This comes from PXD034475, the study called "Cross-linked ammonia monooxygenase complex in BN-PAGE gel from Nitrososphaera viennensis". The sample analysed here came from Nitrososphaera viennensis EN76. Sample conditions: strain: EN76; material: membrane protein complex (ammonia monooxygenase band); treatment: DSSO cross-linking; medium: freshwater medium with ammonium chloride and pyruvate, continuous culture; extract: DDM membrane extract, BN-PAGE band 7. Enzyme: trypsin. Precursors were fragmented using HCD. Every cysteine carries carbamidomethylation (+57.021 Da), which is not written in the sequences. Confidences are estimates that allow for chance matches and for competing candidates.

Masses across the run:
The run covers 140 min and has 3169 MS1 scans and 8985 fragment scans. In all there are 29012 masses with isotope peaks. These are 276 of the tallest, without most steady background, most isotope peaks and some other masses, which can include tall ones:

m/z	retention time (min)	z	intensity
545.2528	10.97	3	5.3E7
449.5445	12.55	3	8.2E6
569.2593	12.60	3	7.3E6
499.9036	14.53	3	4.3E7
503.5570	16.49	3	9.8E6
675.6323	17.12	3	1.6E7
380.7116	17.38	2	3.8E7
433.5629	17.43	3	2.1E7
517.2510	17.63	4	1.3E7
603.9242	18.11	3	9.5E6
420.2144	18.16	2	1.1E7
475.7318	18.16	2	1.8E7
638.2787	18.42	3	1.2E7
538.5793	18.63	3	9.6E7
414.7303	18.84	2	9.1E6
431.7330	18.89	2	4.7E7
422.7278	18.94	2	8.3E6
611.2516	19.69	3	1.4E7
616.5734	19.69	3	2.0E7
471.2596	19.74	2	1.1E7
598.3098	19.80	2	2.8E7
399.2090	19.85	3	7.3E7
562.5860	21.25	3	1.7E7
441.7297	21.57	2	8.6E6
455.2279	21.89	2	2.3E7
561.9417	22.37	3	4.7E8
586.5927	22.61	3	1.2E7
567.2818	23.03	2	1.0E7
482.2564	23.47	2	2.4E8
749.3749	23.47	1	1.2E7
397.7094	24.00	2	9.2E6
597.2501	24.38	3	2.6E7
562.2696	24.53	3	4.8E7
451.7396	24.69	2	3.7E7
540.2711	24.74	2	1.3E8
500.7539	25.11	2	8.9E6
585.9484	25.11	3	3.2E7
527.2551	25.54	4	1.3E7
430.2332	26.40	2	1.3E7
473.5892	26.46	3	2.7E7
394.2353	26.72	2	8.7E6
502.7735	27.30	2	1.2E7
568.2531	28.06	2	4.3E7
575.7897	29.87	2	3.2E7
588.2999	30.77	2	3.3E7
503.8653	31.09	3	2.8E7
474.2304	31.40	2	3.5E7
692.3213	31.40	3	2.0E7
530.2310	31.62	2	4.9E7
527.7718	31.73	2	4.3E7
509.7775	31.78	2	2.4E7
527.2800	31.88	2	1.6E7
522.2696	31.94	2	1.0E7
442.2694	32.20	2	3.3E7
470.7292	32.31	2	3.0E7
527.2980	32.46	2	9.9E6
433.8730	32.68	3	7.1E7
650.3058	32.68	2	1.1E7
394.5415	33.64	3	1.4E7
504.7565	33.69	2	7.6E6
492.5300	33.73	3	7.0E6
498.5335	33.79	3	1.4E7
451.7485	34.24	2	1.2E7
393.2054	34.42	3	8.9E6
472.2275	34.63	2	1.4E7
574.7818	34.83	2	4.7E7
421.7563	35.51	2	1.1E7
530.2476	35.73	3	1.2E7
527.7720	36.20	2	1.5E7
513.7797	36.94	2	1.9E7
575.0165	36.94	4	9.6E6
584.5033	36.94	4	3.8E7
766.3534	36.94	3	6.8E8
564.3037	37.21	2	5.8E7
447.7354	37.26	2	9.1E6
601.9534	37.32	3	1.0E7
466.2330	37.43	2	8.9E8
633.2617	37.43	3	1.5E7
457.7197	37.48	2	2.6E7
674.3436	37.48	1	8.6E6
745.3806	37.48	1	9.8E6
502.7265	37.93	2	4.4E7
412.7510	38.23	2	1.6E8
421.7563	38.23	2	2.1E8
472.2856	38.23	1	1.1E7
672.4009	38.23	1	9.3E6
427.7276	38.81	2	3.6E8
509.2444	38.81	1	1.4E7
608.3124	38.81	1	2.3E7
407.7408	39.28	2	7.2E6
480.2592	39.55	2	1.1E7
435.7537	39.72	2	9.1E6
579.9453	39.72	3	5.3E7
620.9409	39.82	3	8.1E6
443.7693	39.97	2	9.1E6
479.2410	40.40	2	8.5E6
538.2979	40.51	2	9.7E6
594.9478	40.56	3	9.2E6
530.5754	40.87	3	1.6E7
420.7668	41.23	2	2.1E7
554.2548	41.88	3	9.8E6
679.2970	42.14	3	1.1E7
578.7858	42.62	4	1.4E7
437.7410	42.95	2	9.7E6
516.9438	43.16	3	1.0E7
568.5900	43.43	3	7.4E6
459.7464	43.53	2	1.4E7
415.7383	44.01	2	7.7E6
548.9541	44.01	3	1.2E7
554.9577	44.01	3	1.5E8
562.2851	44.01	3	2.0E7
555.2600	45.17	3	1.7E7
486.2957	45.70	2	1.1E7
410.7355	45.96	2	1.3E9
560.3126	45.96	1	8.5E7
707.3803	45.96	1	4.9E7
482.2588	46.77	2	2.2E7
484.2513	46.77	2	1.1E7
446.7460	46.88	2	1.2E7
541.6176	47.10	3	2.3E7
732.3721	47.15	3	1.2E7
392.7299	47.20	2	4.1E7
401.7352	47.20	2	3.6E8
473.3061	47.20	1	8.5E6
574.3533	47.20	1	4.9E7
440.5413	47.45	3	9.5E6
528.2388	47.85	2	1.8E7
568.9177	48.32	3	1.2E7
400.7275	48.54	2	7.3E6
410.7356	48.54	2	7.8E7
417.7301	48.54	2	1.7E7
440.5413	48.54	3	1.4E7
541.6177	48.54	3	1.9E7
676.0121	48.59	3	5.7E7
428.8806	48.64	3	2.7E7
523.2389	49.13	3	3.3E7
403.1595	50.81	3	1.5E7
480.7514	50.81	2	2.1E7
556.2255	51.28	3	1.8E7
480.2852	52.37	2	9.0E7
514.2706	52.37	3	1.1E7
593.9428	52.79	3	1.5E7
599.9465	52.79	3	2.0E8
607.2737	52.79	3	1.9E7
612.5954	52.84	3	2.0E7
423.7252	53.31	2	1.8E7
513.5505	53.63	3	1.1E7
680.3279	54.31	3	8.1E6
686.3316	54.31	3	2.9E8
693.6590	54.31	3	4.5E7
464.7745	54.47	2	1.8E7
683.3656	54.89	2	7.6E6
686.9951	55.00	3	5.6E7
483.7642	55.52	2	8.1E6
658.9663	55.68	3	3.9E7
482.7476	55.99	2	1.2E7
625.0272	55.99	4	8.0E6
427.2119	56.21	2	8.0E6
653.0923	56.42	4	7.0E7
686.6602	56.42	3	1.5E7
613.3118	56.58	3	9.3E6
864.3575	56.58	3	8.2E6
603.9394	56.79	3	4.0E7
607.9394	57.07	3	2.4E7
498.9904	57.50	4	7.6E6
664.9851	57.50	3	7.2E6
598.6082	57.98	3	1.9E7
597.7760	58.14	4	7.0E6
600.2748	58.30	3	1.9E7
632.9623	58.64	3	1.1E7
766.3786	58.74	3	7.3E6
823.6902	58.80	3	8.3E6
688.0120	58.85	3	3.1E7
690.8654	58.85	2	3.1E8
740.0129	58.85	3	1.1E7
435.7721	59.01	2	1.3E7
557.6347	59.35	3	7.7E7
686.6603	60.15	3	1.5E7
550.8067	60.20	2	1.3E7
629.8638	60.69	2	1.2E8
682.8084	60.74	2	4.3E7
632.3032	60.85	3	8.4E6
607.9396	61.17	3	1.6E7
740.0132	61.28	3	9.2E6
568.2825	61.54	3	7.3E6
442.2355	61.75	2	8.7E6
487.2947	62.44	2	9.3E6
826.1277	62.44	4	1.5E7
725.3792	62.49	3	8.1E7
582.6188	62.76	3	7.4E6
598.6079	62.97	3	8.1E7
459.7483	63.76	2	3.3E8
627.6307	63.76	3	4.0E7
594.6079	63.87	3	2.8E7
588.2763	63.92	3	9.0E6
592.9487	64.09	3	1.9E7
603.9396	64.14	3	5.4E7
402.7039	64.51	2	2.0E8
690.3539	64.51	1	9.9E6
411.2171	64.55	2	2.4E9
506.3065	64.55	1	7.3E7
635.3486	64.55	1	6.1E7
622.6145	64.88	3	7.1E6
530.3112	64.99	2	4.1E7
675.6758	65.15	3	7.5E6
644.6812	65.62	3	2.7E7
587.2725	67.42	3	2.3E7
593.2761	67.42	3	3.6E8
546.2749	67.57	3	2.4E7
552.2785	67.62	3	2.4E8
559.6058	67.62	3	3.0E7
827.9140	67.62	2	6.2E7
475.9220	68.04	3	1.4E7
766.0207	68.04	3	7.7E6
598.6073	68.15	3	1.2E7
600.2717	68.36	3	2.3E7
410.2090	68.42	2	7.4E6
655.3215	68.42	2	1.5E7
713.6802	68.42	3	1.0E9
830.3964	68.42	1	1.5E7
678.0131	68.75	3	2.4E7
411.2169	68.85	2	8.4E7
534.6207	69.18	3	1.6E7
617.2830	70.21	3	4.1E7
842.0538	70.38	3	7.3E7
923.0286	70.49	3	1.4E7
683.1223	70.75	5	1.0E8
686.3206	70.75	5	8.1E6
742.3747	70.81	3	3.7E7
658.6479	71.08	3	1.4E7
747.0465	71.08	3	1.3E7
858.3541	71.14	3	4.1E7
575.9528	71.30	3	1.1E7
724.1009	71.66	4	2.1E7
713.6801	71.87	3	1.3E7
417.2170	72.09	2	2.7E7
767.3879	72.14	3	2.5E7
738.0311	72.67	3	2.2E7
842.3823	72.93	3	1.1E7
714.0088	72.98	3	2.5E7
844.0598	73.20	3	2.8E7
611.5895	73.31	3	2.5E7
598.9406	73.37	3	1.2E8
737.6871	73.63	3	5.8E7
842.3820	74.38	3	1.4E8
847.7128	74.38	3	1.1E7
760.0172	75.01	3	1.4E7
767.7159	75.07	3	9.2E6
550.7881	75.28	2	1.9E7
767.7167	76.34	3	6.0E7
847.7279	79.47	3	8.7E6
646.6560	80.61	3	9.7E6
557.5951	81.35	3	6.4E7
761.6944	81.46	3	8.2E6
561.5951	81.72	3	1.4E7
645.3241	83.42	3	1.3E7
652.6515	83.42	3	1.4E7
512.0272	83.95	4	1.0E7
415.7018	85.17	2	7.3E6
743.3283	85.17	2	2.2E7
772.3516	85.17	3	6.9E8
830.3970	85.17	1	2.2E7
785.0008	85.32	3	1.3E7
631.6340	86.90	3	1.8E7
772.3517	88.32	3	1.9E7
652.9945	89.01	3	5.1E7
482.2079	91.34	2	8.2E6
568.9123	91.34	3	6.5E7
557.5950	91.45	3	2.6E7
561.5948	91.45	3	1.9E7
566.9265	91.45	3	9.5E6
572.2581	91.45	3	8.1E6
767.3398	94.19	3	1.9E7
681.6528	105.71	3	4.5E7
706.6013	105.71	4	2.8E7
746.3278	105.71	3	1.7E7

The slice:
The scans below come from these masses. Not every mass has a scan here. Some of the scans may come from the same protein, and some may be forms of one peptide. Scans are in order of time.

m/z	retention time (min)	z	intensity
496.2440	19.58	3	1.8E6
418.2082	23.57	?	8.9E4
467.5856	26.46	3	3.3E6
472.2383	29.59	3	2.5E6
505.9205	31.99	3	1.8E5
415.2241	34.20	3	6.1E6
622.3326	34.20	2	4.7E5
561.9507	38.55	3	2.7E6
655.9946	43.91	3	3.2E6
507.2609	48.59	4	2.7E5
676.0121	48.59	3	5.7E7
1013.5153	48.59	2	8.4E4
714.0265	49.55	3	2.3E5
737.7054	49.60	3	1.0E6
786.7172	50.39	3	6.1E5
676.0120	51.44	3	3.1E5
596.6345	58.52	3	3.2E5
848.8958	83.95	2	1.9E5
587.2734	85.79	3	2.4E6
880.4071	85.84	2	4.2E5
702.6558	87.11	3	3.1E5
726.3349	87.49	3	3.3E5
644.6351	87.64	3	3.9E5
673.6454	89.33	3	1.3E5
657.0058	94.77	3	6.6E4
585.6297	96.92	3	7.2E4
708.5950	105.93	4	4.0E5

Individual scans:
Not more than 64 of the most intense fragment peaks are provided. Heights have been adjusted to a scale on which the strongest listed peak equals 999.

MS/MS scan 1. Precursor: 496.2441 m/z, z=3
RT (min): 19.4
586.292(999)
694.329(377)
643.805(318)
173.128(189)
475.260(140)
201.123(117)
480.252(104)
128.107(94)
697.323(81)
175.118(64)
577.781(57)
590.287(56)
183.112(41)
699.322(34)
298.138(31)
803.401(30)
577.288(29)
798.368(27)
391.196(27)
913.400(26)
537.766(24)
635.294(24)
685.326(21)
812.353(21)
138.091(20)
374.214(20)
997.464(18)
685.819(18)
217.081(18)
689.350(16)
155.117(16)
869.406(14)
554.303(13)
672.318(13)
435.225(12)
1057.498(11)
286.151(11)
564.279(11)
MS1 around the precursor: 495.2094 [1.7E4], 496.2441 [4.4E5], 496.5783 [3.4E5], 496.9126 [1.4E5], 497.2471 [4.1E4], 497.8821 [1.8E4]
Best candidate: VTDPDRNVDTAQR
Conf.: 0.99
Source protein: Uncharacterized protein (NVIE_016740, A0A060HS03)
Assignments: 173.128 (a2), 175.118 (y1), 183.112 (b2-18), 201.123 (b2), 217.081 (TD internal), 286.151 (y2-17), 298.138 (b3-18), 374.214 (y3), 391.196 (y10^3), 475.260 (y4), 480.252 (y8^2), 537.766 (y9^2), 577.288 (y10-18^2), 577.781 (y10-17^2), 586.292 (y10^2), 590.287 (y5), 635.294 (y11-17^2), 643.805 (y11^2), 685.326 (y12-18^2), 685.819 (y12-17^2), 689.350 (y6), 694.329 (y12^2), 697.323 (PDRNVD internal), 798.368 (b7), 803.401 (y7), 1057.498 (y9-17)

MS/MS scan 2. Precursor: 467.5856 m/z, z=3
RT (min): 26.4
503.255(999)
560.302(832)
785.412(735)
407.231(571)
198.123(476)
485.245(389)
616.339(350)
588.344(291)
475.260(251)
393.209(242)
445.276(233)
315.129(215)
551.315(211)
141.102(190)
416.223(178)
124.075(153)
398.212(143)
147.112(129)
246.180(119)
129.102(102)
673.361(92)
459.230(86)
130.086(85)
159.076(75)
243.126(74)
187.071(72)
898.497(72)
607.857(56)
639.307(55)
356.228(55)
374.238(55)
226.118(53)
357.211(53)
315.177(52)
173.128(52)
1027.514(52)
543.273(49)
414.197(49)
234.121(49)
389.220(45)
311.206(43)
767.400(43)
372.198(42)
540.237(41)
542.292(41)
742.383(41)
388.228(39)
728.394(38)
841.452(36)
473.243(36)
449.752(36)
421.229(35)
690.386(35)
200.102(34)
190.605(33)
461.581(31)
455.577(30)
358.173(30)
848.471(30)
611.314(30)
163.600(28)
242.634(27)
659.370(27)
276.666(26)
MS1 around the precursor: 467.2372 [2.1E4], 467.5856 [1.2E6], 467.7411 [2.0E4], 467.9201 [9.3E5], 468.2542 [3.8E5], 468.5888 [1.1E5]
Best candidate: RGTTSLGSVN[Ammonia-loss]AQVK
Conf.: 0.75
Source protein: Uncharacterized protein (NVIE_016740, A0A060HS03), if the peptide is right
Assignments: 129.102 (y1-18), 130.086 (y1-17), 147.112 (y1), 159.076 (GT internal), 200.102 (b4-17^2), 243.126 (b5-18^2), 246.180 (y2), 315.177 (b3), 356.228 (y3-18), 357.211 (y3-17), 374.238 (y3), 388.228 (a4), 393.209 (y8^2), 398.212 (b4-18), 416.223 (b4), 421.229 (b9-18^2), 445.276 (y4), 449.752 (y9^2), 461.581 (precursor-18^3), 475.260 (a5), 485.245 (b5-18), 503.255 (b5), 542.292 (y5), 588.344 (a6), 616.339 (b6), 673.361 (b7), 728.394 (y7), 742.383 (b8-18), 767.400 (y8-18), 785.412 (y8), 841.452 (b9-18), 898.497 (y9), 1027.514 (b11)

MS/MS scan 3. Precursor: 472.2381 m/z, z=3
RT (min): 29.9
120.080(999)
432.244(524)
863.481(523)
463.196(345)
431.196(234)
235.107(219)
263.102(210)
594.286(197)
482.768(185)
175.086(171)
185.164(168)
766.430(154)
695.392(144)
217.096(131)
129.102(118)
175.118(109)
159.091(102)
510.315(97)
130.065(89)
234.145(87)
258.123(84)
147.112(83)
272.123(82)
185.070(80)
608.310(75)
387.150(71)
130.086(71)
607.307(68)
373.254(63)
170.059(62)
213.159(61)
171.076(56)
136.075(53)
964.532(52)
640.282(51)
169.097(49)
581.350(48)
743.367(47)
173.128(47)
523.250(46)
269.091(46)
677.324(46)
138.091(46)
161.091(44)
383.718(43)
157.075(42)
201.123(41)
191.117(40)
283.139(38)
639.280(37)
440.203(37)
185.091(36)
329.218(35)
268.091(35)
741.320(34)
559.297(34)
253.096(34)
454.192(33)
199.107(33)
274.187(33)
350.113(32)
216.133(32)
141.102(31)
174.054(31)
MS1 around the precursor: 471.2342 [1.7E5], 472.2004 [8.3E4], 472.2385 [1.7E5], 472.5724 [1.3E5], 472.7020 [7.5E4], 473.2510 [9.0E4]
Best candidate: FDSTTPANAHVVR
Conf.: 0.99
Source protein: Uncharacterized protein (NVIE_016740, A0A060HS03)
Assignments: 120.080 (Imm-F), 141.102 (PA-28 internal), 169.097 (PA internal), 175.118 (y1), 199.107 (TP internal), 235.107 (a2), 263.102 (b2), 274.187 (y2), 283.139 (PAN internal), 373.254 (y3), 383.718 (y7^2), 432.244 (y8^2), 482.768 (y9^2), 510.315 (y4), 581.350 (y5), 695.392 (y6), 766.430 (y7), 863.481 (y8), 964.532 (y9)

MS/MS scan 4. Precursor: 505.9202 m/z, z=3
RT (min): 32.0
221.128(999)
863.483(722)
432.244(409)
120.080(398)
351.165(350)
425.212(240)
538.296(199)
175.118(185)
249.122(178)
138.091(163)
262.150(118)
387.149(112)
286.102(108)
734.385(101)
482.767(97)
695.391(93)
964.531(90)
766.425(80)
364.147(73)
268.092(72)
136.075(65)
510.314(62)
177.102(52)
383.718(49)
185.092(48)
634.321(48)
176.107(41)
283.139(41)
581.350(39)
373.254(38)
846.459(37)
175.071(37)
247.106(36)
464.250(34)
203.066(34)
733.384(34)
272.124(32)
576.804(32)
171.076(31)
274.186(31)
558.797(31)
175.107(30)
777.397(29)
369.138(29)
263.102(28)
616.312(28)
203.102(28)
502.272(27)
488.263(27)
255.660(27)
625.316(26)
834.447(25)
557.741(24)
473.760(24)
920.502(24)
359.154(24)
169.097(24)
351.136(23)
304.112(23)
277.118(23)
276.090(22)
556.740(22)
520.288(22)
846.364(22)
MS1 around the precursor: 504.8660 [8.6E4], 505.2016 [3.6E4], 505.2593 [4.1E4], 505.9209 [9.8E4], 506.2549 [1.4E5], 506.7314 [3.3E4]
Against scan 3, the neutral mass is about 101.05 Da heavier. Recurring here: scan 3's y5, y6, y7, y7^2, y8, y8^2, y9 and y9^2. Shifted by that mass: scan 3's b2 to 364.147 (b3 here).
Best candidate: TFDSTTPANAHVVR
Conf.: 0.99
Source protein: Uncharacterized protein (NVIE_016740, A0A060HS03)
Assignments: 120.080 (Imm-F), 169.097 (PA internal), 175.071 (DS-28 internal), 175.107 (TT-28 internal), 175.118 (y1), 185.092 (TT-18 internal), 203.066 (DS internal), 203.102 (TT internal), 221.128 (a2), 249.122 (b2), 255.660 (y4^2), 263.102 (FD internal), 274.186 (y2), 283.139 (PAN internal), 286.102 (DST-18 internal), 304.112 (DST internal), 364.147 (b3), 373.254 (y3), 383.718 (y7^2), 432.244 (y8^2), 473.760 (y9-18^2), 482.767 (y9^2), 510.314 (y4), 576.804 (y11^2), 581.350 (y5), 625.316 (y12-18^2), 634.321 (y12^2), 695.391 (y6), 766.425 (y7), 846.459 (y8-17), 863.483 (y8), 964.531 (y9)

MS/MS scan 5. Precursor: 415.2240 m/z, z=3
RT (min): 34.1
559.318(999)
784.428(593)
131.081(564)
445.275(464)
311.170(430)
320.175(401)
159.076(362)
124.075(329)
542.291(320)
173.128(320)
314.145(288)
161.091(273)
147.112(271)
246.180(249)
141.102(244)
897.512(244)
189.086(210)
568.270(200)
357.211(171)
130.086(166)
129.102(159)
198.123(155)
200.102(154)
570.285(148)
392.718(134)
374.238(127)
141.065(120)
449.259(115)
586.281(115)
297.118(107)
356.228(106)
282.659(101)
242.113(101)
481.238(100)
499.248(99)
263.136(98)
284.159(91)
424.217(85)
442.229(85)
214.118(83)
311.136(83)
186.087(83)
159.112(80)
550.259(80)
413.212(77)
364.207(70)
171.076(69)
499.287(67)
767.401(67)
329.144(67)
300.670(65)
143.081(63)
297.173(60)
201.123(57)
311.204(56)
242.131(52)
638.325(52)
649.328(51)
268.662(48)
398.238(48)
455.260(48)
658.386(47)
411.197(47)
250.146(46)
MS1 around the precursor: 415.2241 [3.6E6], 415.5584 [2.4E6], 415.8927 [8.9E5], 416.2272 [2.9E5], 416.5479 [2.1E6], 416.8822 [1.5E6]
Best candidate: GTTSLGS[Dehydrated]VNAQVK
Conf.: 0.85
Source protein: Uncharacterized protein (NVIE_016740, A0A060HS03)
Assignments: 129.102 (y1-18), 130.086 (y1-17), 131.081 (a2), 141.065 (b2-18), 147.112 (y1), 159.076 (b2), 161.091 (TS-28 internal), 171.076 (TS-18 internal), 173.128 (SL-28 internal), 186.087 (NA internal), 189.086 (TS internal), 200.102 (AQ internal), 201.123 (SL internal), 214.118 (VN internal), 242.113 (b3-18), 246.180 (y2), 314.145 (NAQ internal), 329.144 (b4-18), 356.228 (y3-18), 357.211 (y3-17), 364.207 (y7^2), 374.238 (y3), 392.718 (y8^2), 413.212 (VNAQ internal), 442.229 (b5-18), 445.275 (y4), 449.259 (y9^2), 499.248 (b6-18), 542.291 (y5-17), 559.318 (y5), 568.270 (b7-18), 586.281 (b7), 658.386 (y6), 767.401 (y8-17), 784.428 (y8), 897.512 (y9)

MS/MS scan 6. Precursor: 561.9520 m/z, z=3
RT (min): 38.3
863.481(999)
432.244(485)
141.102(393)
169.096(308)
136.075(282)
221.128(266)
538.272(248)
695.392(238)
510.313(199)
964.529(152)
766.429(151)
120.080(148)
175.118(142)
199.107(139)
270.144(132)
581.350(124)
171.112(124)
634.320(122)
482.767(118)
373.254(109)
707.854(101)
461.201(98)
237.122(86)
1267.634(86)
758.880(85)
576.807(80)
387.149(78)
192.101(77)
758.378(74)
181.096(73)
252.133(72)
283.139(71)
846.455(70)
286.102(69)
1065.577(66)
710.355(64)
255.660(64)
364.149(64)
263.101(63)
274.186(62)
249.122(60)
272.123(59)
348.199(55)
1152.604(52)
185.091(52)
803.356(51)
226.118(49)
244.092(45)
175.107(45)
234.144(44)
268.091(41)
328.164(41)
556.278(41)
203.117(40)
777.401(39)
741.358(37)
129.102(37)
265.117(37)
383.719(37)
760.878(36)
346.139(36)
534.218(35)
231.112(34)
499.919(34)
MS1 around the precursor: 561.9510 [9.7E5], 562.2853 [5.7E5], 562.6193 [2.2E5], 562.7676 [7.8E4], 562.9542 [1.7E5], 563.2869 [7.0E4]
Relative to scan 4, this peptide measures about 168.10 Da heavier. The peaks in common include that scan's y7, y7^2, y8, y8^2, y9, y9^2, y11^2 and y12^2.
Best candidate: APTFDSTTPANAHVVR
Conf.: 0.99
Source protein: Uncharacterized protein (NVIE_016740, A0A060HS03)
Assignments: 120.080 (Imm-F), 141.102 (a2), 169.096 (b2), 171.112 (PT-28 internal), 175.118 (y1), 181.096 (PT-18 internal), 199.107 (PT internal), 221.128 (TF-28 internal), 231.112 (TF-18 internal), 249.122 (TF internal), 252.133 (b3-18), 255.660 (y4^2), 263.101 (FD internal), 270.144 (b3), 274.186 (y2), 283.139 (PAN internal), 346.139 (TFD-18 internal), 348.199 (y6^2), 364.149 (TFD internal), 373.254 (y3), 383.719 (y7^2), 432.244 (y8^2), 461.201 (PTFD internal), 482.767 (y9^2), 510.313 (y4), 538.272 (y15^3), 556.278 (precursor-17^3), 576.807 (y11^2), 581.350 (y5), 634.320 (y12^2), 695.392 (y6), 707.854 (y13^2), 758.378 (y14^2), 758.880 (y14^2 M+1), 766.429 (y7), 803.356 (b8-18), 846.455 (y8-17), 863.481 (y8), 964.529 (y9), 1065.577 (y10), 1152.604 (y11), 1267.634 (y12)

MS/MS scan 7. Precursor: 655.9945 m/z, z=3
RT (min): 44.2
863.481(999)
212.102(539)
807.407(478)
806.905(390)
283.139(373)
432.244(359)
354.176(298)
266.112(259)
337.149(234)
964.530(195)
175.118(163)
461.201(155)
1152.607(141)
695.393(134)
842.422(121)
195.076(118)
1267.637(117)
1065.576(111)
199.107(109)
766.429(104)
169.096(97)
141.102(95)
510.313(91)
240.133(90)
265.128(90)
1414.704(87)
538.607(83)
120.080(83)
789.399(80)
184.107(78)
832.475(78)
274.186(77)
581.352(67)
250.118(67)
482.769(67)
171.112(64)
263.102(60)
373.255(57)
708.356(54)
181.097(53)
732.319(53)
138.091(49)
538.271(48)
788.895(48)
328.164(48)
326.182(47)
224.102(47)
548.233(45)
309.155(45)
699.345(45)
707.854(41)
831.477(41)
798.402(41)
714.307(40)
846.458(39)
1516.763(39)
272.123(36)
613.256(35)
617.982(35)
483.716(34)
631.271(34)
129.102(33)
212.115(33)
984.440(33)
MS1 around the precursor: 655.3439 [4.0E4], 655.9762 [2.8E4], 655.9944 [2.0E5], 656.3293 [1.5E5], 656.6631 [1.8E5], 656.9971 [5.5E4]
Against scan 6, this peptide measures about 282.13 Da heavier. Recurring here: scan 6's y8, y8^2, y9, y9^2, y10, y11, y12 and y13^2.
Best candidate: NPAAPTFDSTTPANAHVVR
Conf.: 0.99
Source protein: Uncharacterized protein (NVIE_016740, A0A060HS03)
Assignments: 120.080 (Imm-F), 141.102 (PA-28 internal), 169.096 (PA internal), 171.112 (PT-28 internal), 175.118 (y1), 181.097 (PT-18 internal), 184.107 (a2), 195.076 (b2-17), 199.107 (PT internal), 212.102 (b2), 240.133 (PAA internal), 263.102 (FD internal), 265.128 (b3-18), 266.112 (b3-17), 274.186 (y2), 283.139 (b3), 326.182 (a4), 337.149 (b4-17), 354.176 (b4), 373.255 (y3), 432.244 (y8^2), 461.201 (PTFD internal), 482.769 (y9^2), 510.313 (y4), 548.233 (PTFDS internal), 581.352 (y5), 617.982 (y18^3), 695.393 (y6), 699.345 (b7), 707.854 (y13^2), 708.356 (y13^2 M+1), 766.429 (y7), 806.905 (y15^2), 807.407 (y15^2 M+1), 842.422 (y16^2), 846.458 (y8-17), 863.481 (y8), 964.530 (y9), 984.440 (b10-18), 1065.576 (y10), 1152.607 (y11), 1267.637 (y12), 1414.704 (y13)

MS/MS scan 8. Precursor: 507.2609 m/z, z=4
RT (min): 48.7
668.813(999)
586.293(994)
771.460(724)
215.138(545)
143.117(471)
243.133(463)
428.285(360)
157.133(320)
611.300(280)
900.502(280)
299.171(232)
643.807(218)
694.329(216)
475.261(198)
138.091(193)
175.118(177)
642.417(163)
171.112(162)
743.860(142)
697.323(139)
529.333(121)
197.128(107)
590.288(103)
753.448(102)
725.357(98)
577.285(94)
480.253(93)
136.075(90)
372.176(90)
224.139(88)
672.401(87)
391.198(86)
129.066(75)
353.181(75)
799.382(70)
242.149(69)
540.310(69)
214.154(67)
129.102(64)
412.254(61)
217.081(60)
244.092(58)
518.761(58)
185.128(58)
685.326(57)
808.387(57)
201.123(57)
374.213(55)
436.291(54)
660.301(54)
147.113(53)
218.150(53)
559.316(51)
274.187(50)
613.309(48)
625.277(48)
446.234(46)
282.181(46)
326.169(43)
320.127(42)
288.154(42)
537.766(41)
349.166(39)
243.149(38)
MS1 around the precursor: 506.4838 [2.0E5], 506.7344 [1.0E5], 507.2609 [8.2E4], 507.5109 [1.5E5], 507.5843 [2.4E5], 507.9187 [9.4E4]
Compared with scan 1, this peptide measures about 539.30 Da heavier. Recurring here: that scan's y4, y5, y8^2, y9^2, y10^2, y10^3, y11^2 and y12^2.
Best candidate: GIQLQVTDPDRNVDTAQR
Conf.: 0.99
Source protein: Uncharacterized protein (NVIE_016740, A0A060HS03)
Assignments: 143.117 (a2), 171.112 (b2), 175.118 (y1), 299.171 (b3), 374.213 (y3), 391.198 (y10^3), 412.254 (b4), 475.261 (y4), 480.253 (y8^2), 537.766 (y9^2), 540.310 (b5), 577.285 (y10-18^2), 586.293 (y10^2), 590.288 (y5), 643.807 (y11^2), 685.326 (y12-18^2), 694.329 (y12^2), 697.323 (PDRNVD internal), 743.860 (y13^2), 799.382 (y14-17^2)

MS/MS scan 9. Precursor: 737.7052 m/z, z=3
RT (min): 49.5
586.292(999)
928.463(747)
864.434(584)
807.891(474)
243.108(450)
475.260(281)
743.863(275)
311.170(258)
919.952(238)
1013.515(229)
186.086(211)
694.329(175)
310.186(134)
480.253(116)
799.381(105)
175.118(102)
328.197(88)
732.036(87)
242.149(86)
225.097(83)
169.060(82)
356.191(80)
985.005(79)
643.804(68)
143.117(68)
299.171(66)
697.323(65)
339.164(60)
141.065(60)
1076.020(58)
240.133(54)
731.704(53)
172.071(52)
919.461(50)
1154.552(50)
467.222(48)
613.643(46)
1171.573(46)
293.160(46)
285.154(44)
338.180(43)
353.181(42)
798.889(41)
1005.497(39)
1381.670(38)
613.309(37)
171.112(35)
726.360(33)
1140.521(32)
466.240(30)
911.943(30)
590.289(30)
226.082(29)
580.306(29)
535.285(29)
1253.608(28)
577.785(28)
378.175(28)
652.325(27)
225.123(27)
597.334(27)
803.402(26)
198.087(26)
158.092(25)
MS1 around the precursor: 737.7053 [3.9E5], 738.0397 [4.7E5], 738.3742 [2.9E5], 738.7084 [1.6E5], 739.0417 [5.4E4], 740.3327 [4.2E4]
Relative to scan 8, the neutral mass is about 185.08 Da heavier. Recurring here: scan 8's y1, y4, y5, y8^2, y10^2, y11^2, y12^2 and y13^2. Moved by the same mass: that scan's b2 to 356.191 (b4 here), b4 to 597.334 (b6 here).
Best candidate: ANGIQLQVTDPDRNVDTAQR
Conf.: 0.99
Source protein: Uncharacterized protein (NVIE_016740, A0A060HS03)
Assignments: 143.117 (GI-28 internal), 158.092 (a2), 169.060 (b2-17), 171.112 (GI internal), 172.071 (NG internal), 175.118 (y1), 186.086 (b2), 225.097 (b3-18), 226.082 (b3-17), 242.149 (IQ internal), 243.108 (b3), 285.154 (NGI internal), 299.171 (GIQ internal), 328.197 (a4), 338.180 (b4-18), 339.164 (b4-17), 356.191 (b4), 466.240 (b5-18), 467.222 (b5-17), 475.260 (y4), 480.253 (y8^2), 577.785 (y10-17^2), 580.306 (b6-17), 586.292 (y10^2), 590.289 (y5), 597.334 (b6), 643.804 (y11^2), 694.329 (y12^2), 697.323 (PDRNVD internal), 731.704 (precursor-18^3), 732.036 (precursor-17^3), 743.863 (y13^2), 798.889 (y14-18^2), 799.381 (y14-17^2), 803.402 (y7), 807.891 (y14^2), 864.434 (y15^2), 919.461 (b17^2), 919.952 (y16-17^2), 928.463 (y16^2), 985.005 (y17^2), 1013.515 (y18^2), 1154.552 (y10-17), 1171.573 (y10)

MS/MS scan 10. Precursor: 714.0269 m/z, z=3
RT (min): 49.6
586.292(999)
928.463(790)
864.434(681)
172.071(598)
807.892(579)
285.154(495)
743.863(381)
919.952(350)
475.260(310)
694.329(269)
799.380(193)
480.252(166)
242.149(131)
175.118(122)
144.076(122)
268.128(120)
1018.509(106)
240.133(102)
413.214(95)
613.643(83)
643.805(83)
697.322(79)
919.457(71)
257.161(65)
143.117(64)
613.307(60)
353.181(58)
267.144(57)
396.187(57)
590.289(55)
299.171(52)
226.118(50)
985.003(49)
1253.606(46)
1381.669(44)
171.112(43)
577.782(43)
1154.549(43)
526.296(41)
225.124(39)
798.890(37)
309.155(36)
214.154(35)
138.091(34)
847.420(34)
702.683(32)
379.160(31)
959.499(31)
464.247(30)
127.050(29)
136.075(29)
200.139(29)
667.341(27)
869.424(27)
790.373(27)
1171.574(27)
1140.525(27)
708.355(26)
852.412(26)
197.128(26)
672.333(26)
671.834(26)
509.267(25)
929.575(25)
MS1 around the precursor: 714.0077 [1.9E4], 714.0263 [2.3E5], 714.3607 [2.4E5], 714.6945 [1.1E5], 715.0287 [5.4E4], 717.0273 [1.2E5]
Relative to scan 9, the neutral mass is about 71.03 Da lighter. Shared peaks include that scan's y10^2, y11^2, y12^2, y13^2, y14^2, y15^2, y16^2 and y17^2. Moved by the same mass: that scan's b3 to 172.071 (b2 here), b4 to 285.154 (b3 here), b6 to 526.296 (b5 here).
Best candidate: NGIQLQVTDPDRNVDTAQR
Conf.: 0.99
Source protein: Uncharacterized protein (NVIE_016740, A0A060HS03)
Assignments: 143.117 (GI-28 internal), 144.076 (a2), 171.112 (GI internal), 172.071 (b2), 175.118 (y1), 214.154 (IQ-28 internal), 242.149 (IQ internal), 257.161 (a3), 267.144 (b3-18), 268.128 (b3-17), 285.154 (b3), 299.171 (GIQ internal), 396.187 (b4-17), 413.214 (b4), 475.260 (y4), 480.252 (y8^2), 509.267 (b5-17), 526.296 (b5), 577.782 (y10-17^2), 586.292 (y10^2), 590.289 (y5), 643.805 (y11^2), 672.333 (y6-17), 694.329 (y12^2), 697.322 (PDRNVD internal), 708.355 (precursor-17^3), 743.863 (y13^2), 798.890 (y14-18^2), 799.380 (y14-17^2), 807.892 (y14^2), 864.434 (y15^2), 919.457 (b17^2), 919.952 (y16-17^2), 928.463 (y16^2), 959.499 (y8), 985.003 (y17^2), 1154.549 (y10-17), 1171.574 (y10)

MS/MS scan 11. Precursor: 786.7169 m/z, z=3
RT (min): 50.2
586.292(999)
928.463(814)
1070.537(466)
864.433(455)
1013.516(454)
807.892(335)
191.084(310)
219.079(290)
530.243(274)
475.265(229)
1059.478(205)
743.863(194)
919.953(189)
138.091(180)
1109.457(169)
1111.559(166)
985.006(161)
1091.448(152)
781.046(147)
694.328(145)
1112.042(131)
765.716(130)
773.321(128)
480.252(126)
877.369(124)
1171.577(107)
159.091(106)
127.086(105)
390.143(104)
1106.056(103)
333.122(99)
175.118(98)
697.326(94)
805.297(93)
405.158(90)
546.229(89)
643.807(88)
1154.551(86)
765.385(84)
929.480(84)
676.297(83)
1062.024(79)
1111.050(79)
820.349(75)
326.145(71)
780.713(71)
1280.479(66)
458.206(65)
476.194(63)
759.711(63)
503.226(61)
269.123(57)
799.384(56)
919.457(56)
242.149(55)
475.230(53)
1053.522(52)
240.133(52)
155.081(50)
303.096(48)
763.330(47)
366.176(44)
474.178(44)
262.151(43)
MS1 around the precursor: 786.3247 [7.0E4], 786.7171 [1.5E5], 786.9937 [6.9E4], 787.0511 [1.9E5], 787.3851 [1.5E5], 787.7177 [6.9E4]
Relative to scan 9, the neutral mass is about 147.04 Da heavier. Recurring here: that scan's y11^2, y12^2, y13^2, y14^2, y15^2, y16^2, y17^2 and y18^2. Shifted by that mass: that scan's b2 to 333.122 (b3 here), b3 to 390.143 (b4 here), b4 to 503.226 (b5 here).
Best candidate: M[Oxidation]ANGIQLQVTDPDRNVDTAQR
Conf.: 0.99
Source protein: Uncharacterized protein (NVIE_016740, A0A060HS03)
Assignments: 155.081 (b2-64), 175.118 (y1), 191.084 (a2), 219.079 (b2), 242.149 (IQ internal), 269.123 (b3-64), 326.145 (b4-64), 333.122 (b3), 390.143 (b4), 475.230 (a5), 475.265 (y4), 480.252 (y8^2), 503.226 (b5), 586.292 (y10^2), 643.807 (y11^2), 694.328 (y12^2), 697.326 (PDRNVD internal), 743.863 (y13^2), 765.385 (precursor-64^3), 765.716 (precursor-64^3 M+1), 780.713 (precursor-18^3), 781.046 (precursor-17^3), 799.384 (y14-17^2), 807.892 (y14^2), 864.433 (y15^2), 919.457 (y16-18^2), 919.953 (y16-17^2), 928.463 (y16^2), 985.006 (y17^2), 1013.516 (y18^2), 1062.024 (y19-17^2), 1070.537 (y19^2), 1106.056 (y20^2), 1154.551 (y10-17), 1171.577 (y10)

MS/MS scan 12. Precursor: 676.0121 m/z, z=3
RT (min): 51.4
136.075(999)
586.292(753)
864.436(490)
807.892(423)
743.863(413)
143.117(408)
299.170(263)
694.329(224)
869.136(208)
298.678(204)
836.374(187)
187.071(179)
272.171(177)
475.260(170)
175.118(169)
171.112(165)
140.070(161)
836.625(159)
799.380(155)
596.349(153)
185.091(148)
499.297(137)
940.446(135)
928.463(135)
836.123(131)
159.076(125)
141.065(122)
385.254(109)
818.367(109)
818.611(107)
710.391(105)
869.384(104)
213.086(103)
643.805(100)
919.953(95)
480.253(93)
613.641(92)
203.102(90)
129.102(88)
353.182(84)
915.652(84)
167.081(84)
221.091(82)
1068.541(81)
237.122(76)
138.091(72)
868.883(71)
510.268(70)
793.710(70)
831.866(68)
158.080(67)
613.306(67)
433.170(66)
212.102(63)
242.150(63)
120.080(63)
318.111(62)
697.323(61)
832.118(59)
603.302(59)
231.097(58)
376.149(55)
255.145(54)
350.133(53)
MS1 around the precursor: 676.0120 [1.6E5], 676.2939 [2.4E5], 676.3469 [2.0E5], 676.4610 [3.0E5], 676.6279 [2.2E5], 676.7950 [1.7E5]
The same neutral mass as scan 8, at another charge, but 3 min later. Recurring here: scan 8's b3, y1, y4, y8^2, y10^2, y11^2, y12^2 and y13^2.
Best candidate: GIQLQVTDPDRNVDTAQR
Conf.: 0.99
Source protein: Uncharacterized protein (NVIE_016740, A0A060HS03)
Assignments: 143.117 (a2), 171.112 (b2), 175.118 (y1), 185.091 (DP-28 internal), 213.086 (DP internal), 242.150 (IQ internal), 299.170 (b3), 475.260 (y4), 480.253 (y8^2), 586.292 (y10^2), 643.805 (y11^2), 694.329 (y12^2), 697.323 (PDRNVD internal), 743.863 (y13^2), 799.380 (y14-17^2), 807.892 (y14^2), 864.436 (y15^2), 919.953 (y16-17^2), 928.463 (y16^2)

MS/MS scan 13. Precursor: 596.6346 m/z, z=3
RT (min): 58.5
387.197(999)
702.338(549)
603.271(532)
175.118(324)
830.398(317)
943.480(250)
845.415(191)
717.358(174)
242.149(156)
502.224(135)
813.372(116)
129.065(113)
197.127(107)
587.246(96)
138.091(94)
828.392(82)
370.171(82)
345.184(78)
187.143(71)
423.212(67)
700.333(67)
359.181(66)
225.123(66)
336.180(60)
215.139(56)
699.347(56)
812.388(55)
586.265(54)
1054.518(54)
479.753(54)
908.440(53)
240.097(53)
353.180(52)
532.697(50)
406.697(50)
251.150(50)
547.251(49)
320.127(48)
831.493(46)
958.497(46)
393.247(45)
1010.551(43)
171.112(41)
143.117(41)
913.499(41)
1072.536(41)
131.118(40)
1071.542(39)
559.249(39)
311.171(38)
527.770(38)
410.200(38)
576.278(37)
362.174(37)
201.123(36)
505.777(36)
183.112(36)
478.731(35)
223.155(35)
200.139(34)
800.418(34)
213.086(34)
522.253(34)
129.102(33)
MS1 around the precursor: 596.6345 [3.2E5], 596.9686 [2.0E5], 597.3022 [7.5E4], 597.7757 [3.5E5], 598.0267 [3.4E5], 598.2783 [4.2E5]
Best candidate: ITM[Oxidation]ANGIQLQVTDPDR
Conf.: 0.99
Source protein: Uncharacterized protein (NVIE_016740, A0A060HS03)
Assignments: 143.117 (GI-28 internal), 171.112 (GI internal), 175.118 (y1), 183.112 (VT-18 internal), 187.143 (a2), 197.127 (b2-18), 201.123 (VT internal), 213.086 (DP internal), 215.139 (b2), 242.149 (IQ internal), 320.127 (TM[Oxidation]A internal), 362.174 (b3), 370.171 (y3-17), 387.197 (y3), 406.697 (y7-18^2), 502.224 (y4), 547.251 (b5), 586.265 (b6-18), 587.246 (b6-17), 603.271 (y5), 699.347 (b7-18), 700.333 (b7-17), 702.338 (y6), 717.358 (b7), 812.388 (y7-18), 813.372 (y7-17), 828.392 (b8-17), 830.398 (y7), 845.415 (b8), 943.480 (y8), 958.497 (b9), 1054.518 (y9-17), 1071.542 (y9), 1072.536 (y9 M+1)

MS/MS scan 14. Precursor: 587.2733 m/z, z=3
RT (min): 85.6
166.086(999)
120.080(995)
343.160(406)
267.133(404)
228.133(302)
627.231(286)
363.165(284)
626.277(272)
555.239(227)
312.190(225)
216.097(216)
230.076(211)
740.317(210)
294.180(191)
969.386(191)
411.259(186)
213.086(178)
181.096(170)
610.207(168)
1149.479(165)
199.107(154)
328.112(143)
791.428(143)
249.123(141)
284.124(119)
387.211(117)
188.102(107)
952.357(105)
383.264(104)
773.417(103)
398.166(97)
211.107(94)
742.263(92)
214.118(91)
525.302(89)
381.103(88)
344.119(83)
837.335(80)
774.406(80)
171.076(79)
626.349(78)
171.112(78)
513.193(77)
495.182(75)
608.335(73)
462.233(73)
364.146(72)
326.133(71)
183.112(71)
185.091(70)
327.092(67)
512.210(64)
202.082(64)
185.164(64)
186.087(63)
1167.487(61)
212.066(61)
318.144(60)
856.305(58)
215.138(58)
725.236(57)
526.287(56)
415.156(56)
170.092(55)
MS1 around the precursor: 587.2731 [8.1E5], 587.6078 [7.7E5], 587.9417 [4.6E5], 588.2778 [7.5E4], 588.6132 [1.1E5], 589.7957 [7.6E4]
Best candidate: INDPDANNDPTLVNTF
Conf.: 0.99
Source protein: Uncharacterized protein (NVIE_016740, A0A060HS03)
Assignments: 120.080 (Imm-F), 166.086 (y1), 171.112 (PT-28 internal), 181.096 (PT-18 internal), 185.091 (DP-28 internal), 186.087 (AN internal), 188.102 (NT-28 internal), 199.107 (PT internal), 202.082 (ND-28 internal), 211.107 (b2-17), 213.086 (DP internal), 214.118 (VN internal), 215.138 (TL internal), 216.097 (NT internal), 228.133 (b2), 230.076 (ND internal), 249.123 (y2-18), 267.133 (y2), 284.124 (PDA internal), 294.180 (PTL-18 internal), 312.190 (PTL internal), 326.133 (b3-17), 328.112 (DPD internal), 343.160 (b3), 344.119 (NND internal), 363.165 (y3-18), 364.146 (y3-17), 398.166 (PDAN internal), 411.259 (PTLV internal), 415.156 (DANN internal), 462.233 (y4-18), 512.210 (PDANN internal), 525.302 (PTLVN internal), 555.239 (b5), 626.277 (b6), 626.349 (PTLVNT internal), 627.231 (PDANND internal), 740.317 (b7), 773.417 (y7-18), 774.406 (y7-17), 791.428 (y7), 837.335 (b8-17), 952.357 (b9-17), 969.386 (b9), 1149.479 (b11-18), 1167.487 (b11)

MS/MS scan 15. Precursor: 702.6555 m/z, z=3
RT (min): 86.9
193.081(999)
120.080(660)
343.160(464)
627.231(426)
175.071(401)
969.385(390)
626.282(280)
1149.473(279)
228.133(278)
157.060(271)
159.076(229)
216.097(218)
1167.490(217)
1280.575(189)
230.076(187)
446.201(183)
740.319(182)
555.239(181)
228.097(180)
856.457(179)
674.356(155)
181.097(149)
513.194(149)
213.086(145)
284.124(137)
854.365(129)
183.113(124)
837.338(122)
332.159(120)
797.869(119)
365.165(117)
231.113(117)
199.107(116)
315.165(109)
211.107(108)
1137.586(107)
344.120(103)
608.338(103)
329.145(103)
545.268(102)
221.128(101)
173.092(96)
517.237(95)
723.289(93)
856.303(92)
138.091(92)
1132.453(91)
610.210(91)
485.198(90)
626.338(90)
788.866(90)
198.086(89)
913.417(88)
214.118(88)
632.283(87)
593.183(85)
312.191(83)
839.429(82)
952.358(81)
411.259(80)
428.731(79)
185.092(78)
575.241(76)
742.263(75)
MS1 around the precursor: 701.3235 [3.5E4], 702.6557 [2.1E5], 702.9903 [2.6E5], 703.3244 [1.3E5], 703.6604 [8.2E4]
Against scan 14, this peptide measures about 346.15 Da heavier. Recurring here: that scan's b2, b3, b5, b6, b7, b9 and b11. Moved by the same mass: scan 14's y7 to 1137.586 (y11 here).
Best candidate: INDPDANNDPTLVNTFTASS
Conf.: 0.99
Source protein: Uncharacterized protein (NVIE_016740, A0A060HS03)
Assignments: 120.080 (Imm-F), 159.076 (AS internal), 173.092 (TA internal), 175.071 (y2-18), 181.097 (PT-18 internal), 185.092 (DP-28 internal), 193.081 (y2), 198.086 (NT-18 internal), 199.107 (PT internal), 211.107 (b2-17), 213.086 (DP internal), 214.118 (VN internal), 216.097 (NT internal), 228.133 (b2), 230.076 (ND internal), 284.124 (PDA internal), 312.191 (PTL internal), 315.165 (a3), 343.160 (b3), 344.120 (NND internal), 365.165 (y4), 411.259 (PTLV internal), 555.239 (b5), 626.282 (b6), 627.231 (PDANND internal), 723.289 (b7-17), 740.319 (b7), 837.338 (b8-17), 854.365 (b8), 952.358 (b9-17), 969.385 (b9), 1137.586 (y11), 1149.473 (b11-18), 1167.490 (b11), 1280.575 (b12)

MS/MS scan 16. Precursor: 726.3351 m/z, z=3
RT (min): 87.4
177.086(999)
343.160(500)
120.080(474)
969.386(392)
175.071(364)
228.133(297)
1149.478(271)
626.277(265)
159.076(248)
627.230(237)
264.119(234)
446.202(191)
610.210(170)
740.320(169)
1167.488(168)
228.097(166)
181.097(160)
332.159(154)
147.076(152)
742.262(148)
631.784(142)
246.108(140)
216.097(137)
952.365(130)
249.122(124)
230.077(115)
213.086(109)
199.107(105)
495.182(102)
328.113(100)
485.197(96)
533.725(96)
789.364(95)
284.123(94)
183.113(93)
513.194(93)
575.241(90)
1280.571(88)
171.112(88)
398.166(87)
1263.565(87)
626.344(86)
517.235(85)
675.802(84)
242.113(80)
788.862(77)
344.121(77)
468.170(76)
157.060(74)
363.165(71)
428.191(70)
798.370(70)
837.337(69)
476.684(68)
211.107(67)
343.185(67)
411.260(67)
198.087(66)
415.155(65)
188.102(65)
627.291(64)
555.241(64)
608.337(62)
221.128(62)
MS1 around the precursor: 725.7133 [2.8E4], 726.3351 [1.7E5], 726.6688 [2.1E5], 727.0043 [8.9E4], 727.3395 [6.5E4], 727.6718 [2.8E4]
Against scan 15, the neutral mass is about 71.04 Da heavier. Shared peaks include that scan's b2, b3, b5, b6, b7, b9, b11 and b12. Shifted by that mass: that scan's y2 to 264.119 (y3 here).
Best candidate: INDPDANNDPTLVNTFTASSA
Conf.: 0.99
Source protein: Uncharacterized protein (NVIE_016740, A0A060HS03)
Assignments: 120.080 (Imm-F), 147.076 (SS-28 internal), 157.060 (SS-18 internal), 159.076 (y2-18), 171.112 (PT-28 internal), 175.071 (SS internal), 177.086 (y2), 181.097 (PT-18 internal), 188.102 (NT-28 internal), 198.087 (NT-18 internal), 199.107 (PT internal), 211.107 (b2-17), 213.086 (DP internal), 216.097 (NT internal), 221.128 (TF-28 internal), 228.133 (b2), 230.077 (ND internal), 246.108 (y3-18), 249.122 (TF internal), 264.119 (y3), 284.123 (PDA internal), 328.113 (DPD internal), 343.160 (b3), 344.121 (NND internal), 363.165 (NTF internal), 398.166 (PDAN internal), 411.260 (PTLV internal), 415.155 (DANN internal), 555.241 (b5), 626.277 (b6), 740.320 (b7), 837.337 (b8-17), 952.365 (b9-17), 969.386 (b9), 1149.478 (b11-18), 1167.488 (b11), 1280.571 (b12)

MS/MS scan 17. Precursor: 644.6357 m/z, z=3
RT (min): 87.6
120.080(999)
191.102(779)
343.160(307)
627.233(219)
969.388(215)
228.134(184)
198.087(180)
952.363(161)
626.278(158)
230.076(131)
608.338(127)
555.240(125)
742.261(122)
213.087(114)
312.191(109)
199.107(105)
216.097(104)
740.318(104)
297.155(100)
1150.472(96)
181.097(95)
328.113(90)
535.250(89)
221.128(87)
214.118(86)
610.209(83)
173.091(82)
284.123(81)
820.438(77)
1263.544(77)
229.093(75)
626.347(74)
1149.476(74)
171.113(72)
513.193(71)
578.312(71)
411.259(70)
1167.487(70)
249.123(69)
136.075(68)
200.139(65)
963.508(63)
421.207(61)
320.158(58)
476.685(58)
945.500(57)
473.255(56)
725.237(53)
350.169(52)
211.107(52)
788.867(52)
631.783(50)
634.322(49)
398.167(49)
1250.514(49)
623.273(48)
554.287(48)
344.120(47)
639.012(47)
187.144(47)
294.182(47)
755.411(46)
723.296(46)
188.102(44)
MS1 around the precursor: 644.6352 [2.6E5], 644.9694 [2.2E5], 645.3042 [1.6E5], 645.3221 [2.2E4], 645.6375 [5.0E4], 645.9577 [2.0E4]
Relative to scan 14, the neutral mass is about 172.09 Da heavier. Recurring here: scan 14's b2, b3, b5, b6, b7, b9 and b11. Moved by the same mass: that scan's y7 to 963.508 (y9 here).
Best candidate: INDPDANNDPTLVNTFTA
Conf.: 0.90
Source protein: Uncharacterized protein (NVIE_016740, A0A060HS03)
Assignments: 120.080 (Imm-F), 171.113 (PT-28 internal), 173.091 (y2-18), 181.097 (PT-18 internal), 188.102 (NT-28 internal), 191.102 (y2), 198.087 (NT-18 internal), 199.107 (PT internal), 200.139 (a2), 211.107 (b2-17), 213.087 (DP internal), 214.118 (VN internal), 216.097 (NT internal), 221.128 (TF-28 internal), 228.134 (b2), 229.093 (NN internal), 230.076 (ND internal), 249.123 (TF internal), 284.123 (PDA internal), 294.182 (PTL-18 internal), 312.191 (PTL internal), 320.158 (y3-18), 328.113 (DPD internal), 343.160 (b3), 344.120 (NND internal), 350.169 (TFT internal), 398.167 (PDAN internal), 411.259 (PTLV internal), 421.207 (y4-18), 535.250 (y5-18), 555.240 (b5), 626.278 (b6), 626.347 (PTLVNT internal), 627.233 (PDANND internal), 634.322 (y6-18), 723.296 (b7-17), 740.318 (b7), 945.500 (y9-18), 952.363 (b9-17), 963.508 (y9), 969.388 (b9), 1149.476 (b11-18), 1150.472 (b11-18 M+1), 1167.487 (b11), 1263.544 (b12-17)

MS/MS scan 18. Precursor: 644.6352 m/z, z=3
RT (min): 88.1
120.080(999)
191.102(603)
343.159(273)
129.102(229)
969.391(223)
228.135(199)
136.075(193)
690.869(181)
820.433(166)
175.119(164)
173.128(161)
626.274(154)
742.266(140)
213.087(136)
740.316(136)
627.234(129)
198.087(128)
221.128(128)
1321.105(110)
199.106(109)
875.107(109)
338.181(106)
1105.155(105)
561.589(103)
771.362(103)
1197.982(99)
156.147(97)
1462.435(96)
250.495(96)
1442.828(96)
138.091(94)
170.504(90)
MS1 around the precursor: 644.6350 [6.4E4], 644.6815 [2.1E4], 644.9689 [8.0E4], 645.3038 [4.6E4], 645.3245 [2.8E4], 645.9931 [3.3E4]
Same precursor as scan 17. Recurring here: that scan's b2, b3, b6, b7, b9 and y2.
Best candidate: INDPDANNDPTLVNTFTA
Conf.: 0.90
Source protein: Uncharacterized protein (NVIE_016740, A0A060HS03)
Assignments: 120.080 (Imm-F), 191.102 (y2), 199.106 (PT internal), 213.087 (DP internal), 228.135 (b2), 343.159 (b3), 626.274 (b6), 627.234 (PDANND internal), 740.316 (b7), 969.391 (b9)

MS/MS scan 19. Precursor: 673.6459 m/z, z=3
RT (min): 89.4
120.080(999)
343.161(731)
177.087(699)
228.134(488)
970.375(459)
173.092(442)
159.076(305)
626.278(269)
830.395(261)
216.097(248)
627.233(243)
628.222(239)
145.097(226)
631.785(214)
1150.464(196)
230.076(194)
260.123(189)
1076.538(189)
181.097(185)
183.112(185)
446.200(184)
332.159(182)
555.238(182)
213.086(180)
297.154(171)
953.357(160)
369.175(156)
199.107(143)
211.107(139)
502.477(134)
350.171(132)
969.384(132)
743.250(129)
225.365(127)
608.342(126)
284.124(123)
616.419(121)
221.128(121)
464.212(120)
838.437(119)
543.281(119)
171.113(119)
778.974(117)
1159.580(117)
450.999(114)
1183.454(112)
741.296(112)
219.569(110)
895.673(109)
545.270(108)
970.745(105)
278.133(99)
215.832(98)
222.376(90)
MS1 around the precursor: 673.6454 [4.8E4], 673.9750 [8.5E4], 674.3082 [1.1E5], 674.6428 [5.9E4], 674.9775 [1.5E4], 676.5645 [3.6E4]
Compared with scan 15, the neutral mass is about 87.03 Da lighter. Recurring here: scan 15's b2, b3, b5, b6 and b9. Shifted by that mass: that scan's y4 to 278.133 (y3 here).
Best candidate: INDPDANNDPTLVNTFTAS
Conf.: 0.90
Source protein: Uncharacterized protein (NVIE_016740, A0A060HS03)
Assignments: 120.080 (Imm-F), 159.076 (y2-18), 177.087 (y2), 211.107 (b2-17), 228.134 (b2), 260.123 (y3-18), 278.133 (y3), 284.124 (PDA internal), 332.159 (TFT-18 internal), 343.161 (b3), 350.171 (TFT internal), 464.212 (NTFT internal), 555.238 (b5), 626.278 (b6), 627.233 (PDANND internal), 969.384 (b9), 1150.464 (b11-17)

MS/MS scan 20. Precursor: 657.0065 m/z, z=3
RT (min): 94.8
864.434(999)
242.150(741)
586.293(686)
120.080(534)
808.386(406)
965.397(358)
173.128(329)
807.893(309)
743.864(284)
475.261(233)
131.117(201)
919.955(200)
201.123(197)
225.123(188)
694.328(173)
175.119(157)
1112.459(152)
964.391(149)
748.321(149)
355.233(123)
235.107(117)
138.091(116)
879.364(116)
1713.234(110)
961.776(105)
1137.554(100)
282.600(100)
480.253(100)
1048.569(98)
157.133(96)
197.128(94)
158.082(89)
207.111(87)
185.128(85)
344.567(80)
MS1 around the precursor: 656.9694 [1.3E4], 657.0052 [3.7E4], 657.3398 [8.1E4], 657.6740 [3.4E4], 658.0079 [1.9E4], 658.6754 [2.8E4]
Relative to scan 12, this peptide measures about 57.02 Da lighter. The peaks in common include scan 12's y1, y4, y8^2, y10^2, y12^2, y13^2, y14^2 and y15^2. Shifted by that mass: that scan's b3 to 242.150 (b2 here).
Best candidate: IQLQVTDPDRNVDTAQR
Conf.: 0.99
Source protein: Uncharacterized protein (NVIE_016740, A0A060HS03)
Assignments: 173.128 (VT-28 internal), 175.119 (y1), 201.123 (VT internal), 225.123 (b2-17), 242.150 (b2), 355.233 (b3), 475.261 (y4), 480.253 (y8^2), 586.293 (y10^2), 694.328 (y12^2), 743.864 (y13^2), 807.893 (y14^2), 864.434 (y15^2), 919.955 (y16-17^2)

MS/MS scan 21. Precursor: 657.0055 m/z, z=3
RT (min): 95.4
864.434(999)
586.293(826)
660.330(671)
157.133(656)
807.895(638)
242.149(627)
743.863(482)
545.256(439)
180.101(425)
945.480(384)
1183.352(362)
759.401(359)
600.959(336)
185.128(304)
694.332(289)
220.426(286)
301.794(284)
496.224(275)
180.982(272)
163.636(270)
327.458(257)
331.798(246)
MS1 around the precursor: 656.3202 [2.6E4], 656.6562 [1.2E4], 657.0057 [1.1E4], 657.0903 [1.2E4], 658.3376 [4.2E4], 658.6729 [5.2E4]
Same precursor as scan 20. Shared peaks include that scan's b2, y10^2, y12^2, y13^2, y14^2 and y15^2.
Best candidate: IQLQVTDPDRNVDTAQR
Conf.: 0.90
Source protein: Uncharacterized protein (NVIE_016740, A0A060HS03)
Assignments: 242.149 (b2), 586.293 (y10^2), 694.332 (y12^2), 743.863 (y13^2), 807.895 (y14^2), 864.434 (y15^2)

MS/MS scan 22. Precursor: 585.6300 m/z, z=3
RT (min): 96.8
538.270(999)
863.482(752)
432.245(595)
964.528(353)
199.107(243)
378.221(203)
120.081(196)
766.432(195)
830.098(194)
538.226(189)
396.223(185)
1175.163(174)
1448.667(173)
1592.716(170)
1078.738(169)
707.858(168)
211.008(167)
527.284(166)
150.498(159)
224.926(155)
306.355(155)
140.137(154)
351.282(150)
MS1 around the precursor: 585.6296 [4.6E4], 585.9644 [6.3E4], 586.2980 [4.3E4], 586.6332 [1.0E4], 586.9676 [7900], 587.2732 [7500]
Relative to scan 6, the neutral mass is about 71.03 Da heavier. Recurring here: that scan's y7, y8, y8^2, y9, y13^2 and y15^3.
Best candidate: AAPTFDSTTPANAHVVR
Conf.: 0.90
Source protein: Uncharacterized protein (NVIE_016740, A0A060HS03)
Assignments: 120.081 (Imm-F), 432.245 (y8^2), 538.270 (y15^3), 707.858 (y13^2), 766.432 (y7), 863.482 (y8), 964.528 (y9)

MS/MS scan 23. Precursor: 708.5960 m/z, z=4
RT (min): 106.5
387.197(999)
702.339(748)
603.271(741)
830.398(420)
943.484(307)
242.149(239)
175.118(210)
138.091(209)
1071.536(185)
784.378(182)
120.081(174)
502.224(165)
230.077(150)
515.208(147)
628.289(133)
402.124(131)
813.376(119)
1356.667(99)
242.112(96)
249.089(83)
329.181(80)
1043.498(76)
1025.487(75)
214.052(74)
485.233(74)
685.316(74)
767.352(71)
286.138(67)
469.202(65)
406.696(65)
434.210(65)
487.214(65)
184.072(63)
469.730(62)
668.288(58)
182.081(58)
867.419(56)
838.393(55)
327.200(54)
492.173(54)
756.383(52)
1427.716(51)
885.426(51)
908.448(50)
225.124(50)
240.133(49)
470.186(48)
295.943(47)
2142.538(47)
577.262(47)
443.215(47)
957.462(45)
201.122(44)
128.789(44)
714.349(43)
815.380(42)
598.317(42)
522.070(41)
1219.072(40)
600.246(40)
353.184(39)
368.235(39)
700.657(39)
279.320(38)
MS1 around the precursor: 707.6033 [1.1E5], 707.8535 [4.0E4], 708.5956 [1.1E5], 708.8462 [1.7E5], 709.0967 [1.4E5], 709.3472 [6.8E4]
Relative to scan 13, this peptide measures about 1043.47 Da heavier. Recurring here: scan 13's y1, y3, y4, y5, y6, y7, y8 and y9.
Best candidate: NDDGLLGVTASITM[Oxidation]AN[Deamidated]GIQLQVTDPDR
Conf.: 0.95
Source protein: Uncharacterized protein (NVIE_016740, A0A060HS03)
Assignments: 175.118 (y1), 201.122 (VT internal), 230.077 (b2), 242.149 (IQ internal), 249.089 (TM[Oxidation] internal), 286.138 (DGL internal), 329.181 (QVT internal), 387.197 (y3), 402.124 (b4), 406.696 (y7-18^2), 487.214 (a5), 502.224 (y4), 515.208 (b5), 603.271 (y5), 628.289 (b6), 668.288 (b7-17), 685.316 (b7), 702.339 (y6), 714.349 (y13^2), 756.383 (a8), 767.352 (b8-17), 784.378 (b8), 813.376 (y7-17), 830.398 (y7), 838.393 (y15^2), 867.419 (b9-18), 885.426 (b9), 943.484 (y8), 1025.487 (b11-18), 1043.498 (b11), 1071.536 (y9), 1356.667 (y12), 1427.716 (y13)

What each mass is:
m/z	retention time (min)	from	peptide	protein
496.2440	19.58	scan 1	VTDPDRNVDTAQR	Uncharacterized protein (A0A060HS03)
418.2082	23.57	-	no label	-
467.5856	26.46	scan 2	RGTTSLGSVN[Ammonia-loss]AQVK (uncertain)	Uncharacterized protein (A0A060HS03), if the peptide is right
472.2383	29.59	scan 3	FDSTTPANAHVVR	Uncharacterized protein (A0A060HS03)
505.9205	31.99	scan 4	TFDSTTPANAHVVR	Uncharacterized protein (A0A060HS03)
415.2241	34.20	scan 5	GTTSLGS[Dehydrated]VNAQVK	Uncharacterized protein (A0A060HS03)
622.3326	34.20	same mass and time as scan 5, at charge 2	GTTSLGS[Dehydrated]VNAQVK	Uncharacterized protein (A0A060HS03)
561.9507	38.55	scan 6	APTFDSTTPANAHVVR	Uncharacterized protein (A0A060HS03)
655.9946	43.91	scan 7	NPAAPTFDSTTPANAHVVR	Uncharacterized protein (A0A060HS03)
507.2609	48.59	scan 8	GIQLQVTDPDRNVDTAQR	Uncharacterized protein (A0A060HS03)
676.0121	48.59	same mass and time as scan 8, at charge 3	GIQLQVTDPDRNVDTAQR	Uncharacterized protein (A0A060HS03)
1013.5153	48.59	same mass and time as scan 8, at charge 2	GIQLQVTDPDRNVDTAQR	Uncharacterized protein (A0A060HS03)
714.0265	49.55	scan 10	NGIQLQVTDPDRNVDTAQR	Uncharacterized protein (A0A060HS03)
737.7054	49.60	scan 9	ANGIQLQVTDPDRNVDTAQR	Uncharacterized protein (A0A060HS03)
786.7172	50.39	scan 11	M[Oxidation]ANGIQLQVTDPDRNVDTAQR	Uncharacterized protein (A0A060HS03)
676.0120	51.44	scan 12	GIQLQVTDPDRNVDTAQR	Uncharacterized protein (A0A060HS03)
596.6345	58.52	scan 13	ITM[Oxidation]ANGIQLQVTDPDR	Uncharacterized protein (A0A060HS03)
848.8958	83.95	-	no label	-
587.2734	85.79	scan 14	INDPDANNDPTLVNTF	Uncharacterized protein (A0A060HS03)
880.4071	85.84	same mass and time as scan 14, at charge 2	INDPDANNDPTLVNTF	Uncharacterized protein (A0A060HS03)
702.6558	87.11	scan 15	INDPDANNDPTLVNTFTASS	Uncharacterized protein (A0A060HS03)
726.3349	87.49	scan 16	INDPDANNDPTLVNTFTASSA	Uncharacterized protein (A0A060HS03)
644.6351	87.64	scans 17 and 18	INDPDANNDPTLVNTFTA	Uncharacterized protein (A0A060HS03)
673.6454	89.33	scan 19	INDPDANNDPTLVNTFTAS	Uncharacterized protein (A0A060HS03)
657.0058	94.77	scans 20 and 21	IQLQVTDPDRNVDTAQR	Uncharacterized protein (A0A060HS03)
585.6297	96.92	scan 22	AAPTFDSTTPANAHVVR	Uncharacterized protein (A0A060HS03)
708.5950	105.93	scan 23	NDDGLLGVTASITM[Oxidation]AN[Deamidated]GIQLQVTDPDR	Uncharacterized protein (A0A060HS03)

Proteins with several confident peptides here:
- Scans 1, 3, 4, 5, 6, 7, 8, 9, 10, 11, 12, 13, 14, 15, 16, 17, 18, 19, 20, 21, 22 and 23: 19 peptides of Uncharacterized protein (NVIE_016740, A0A060HS03). These scans cover residues 89-101, 122-140, 212-232 and 328-361 of its 1202 residues. Scan 2 may belong here too.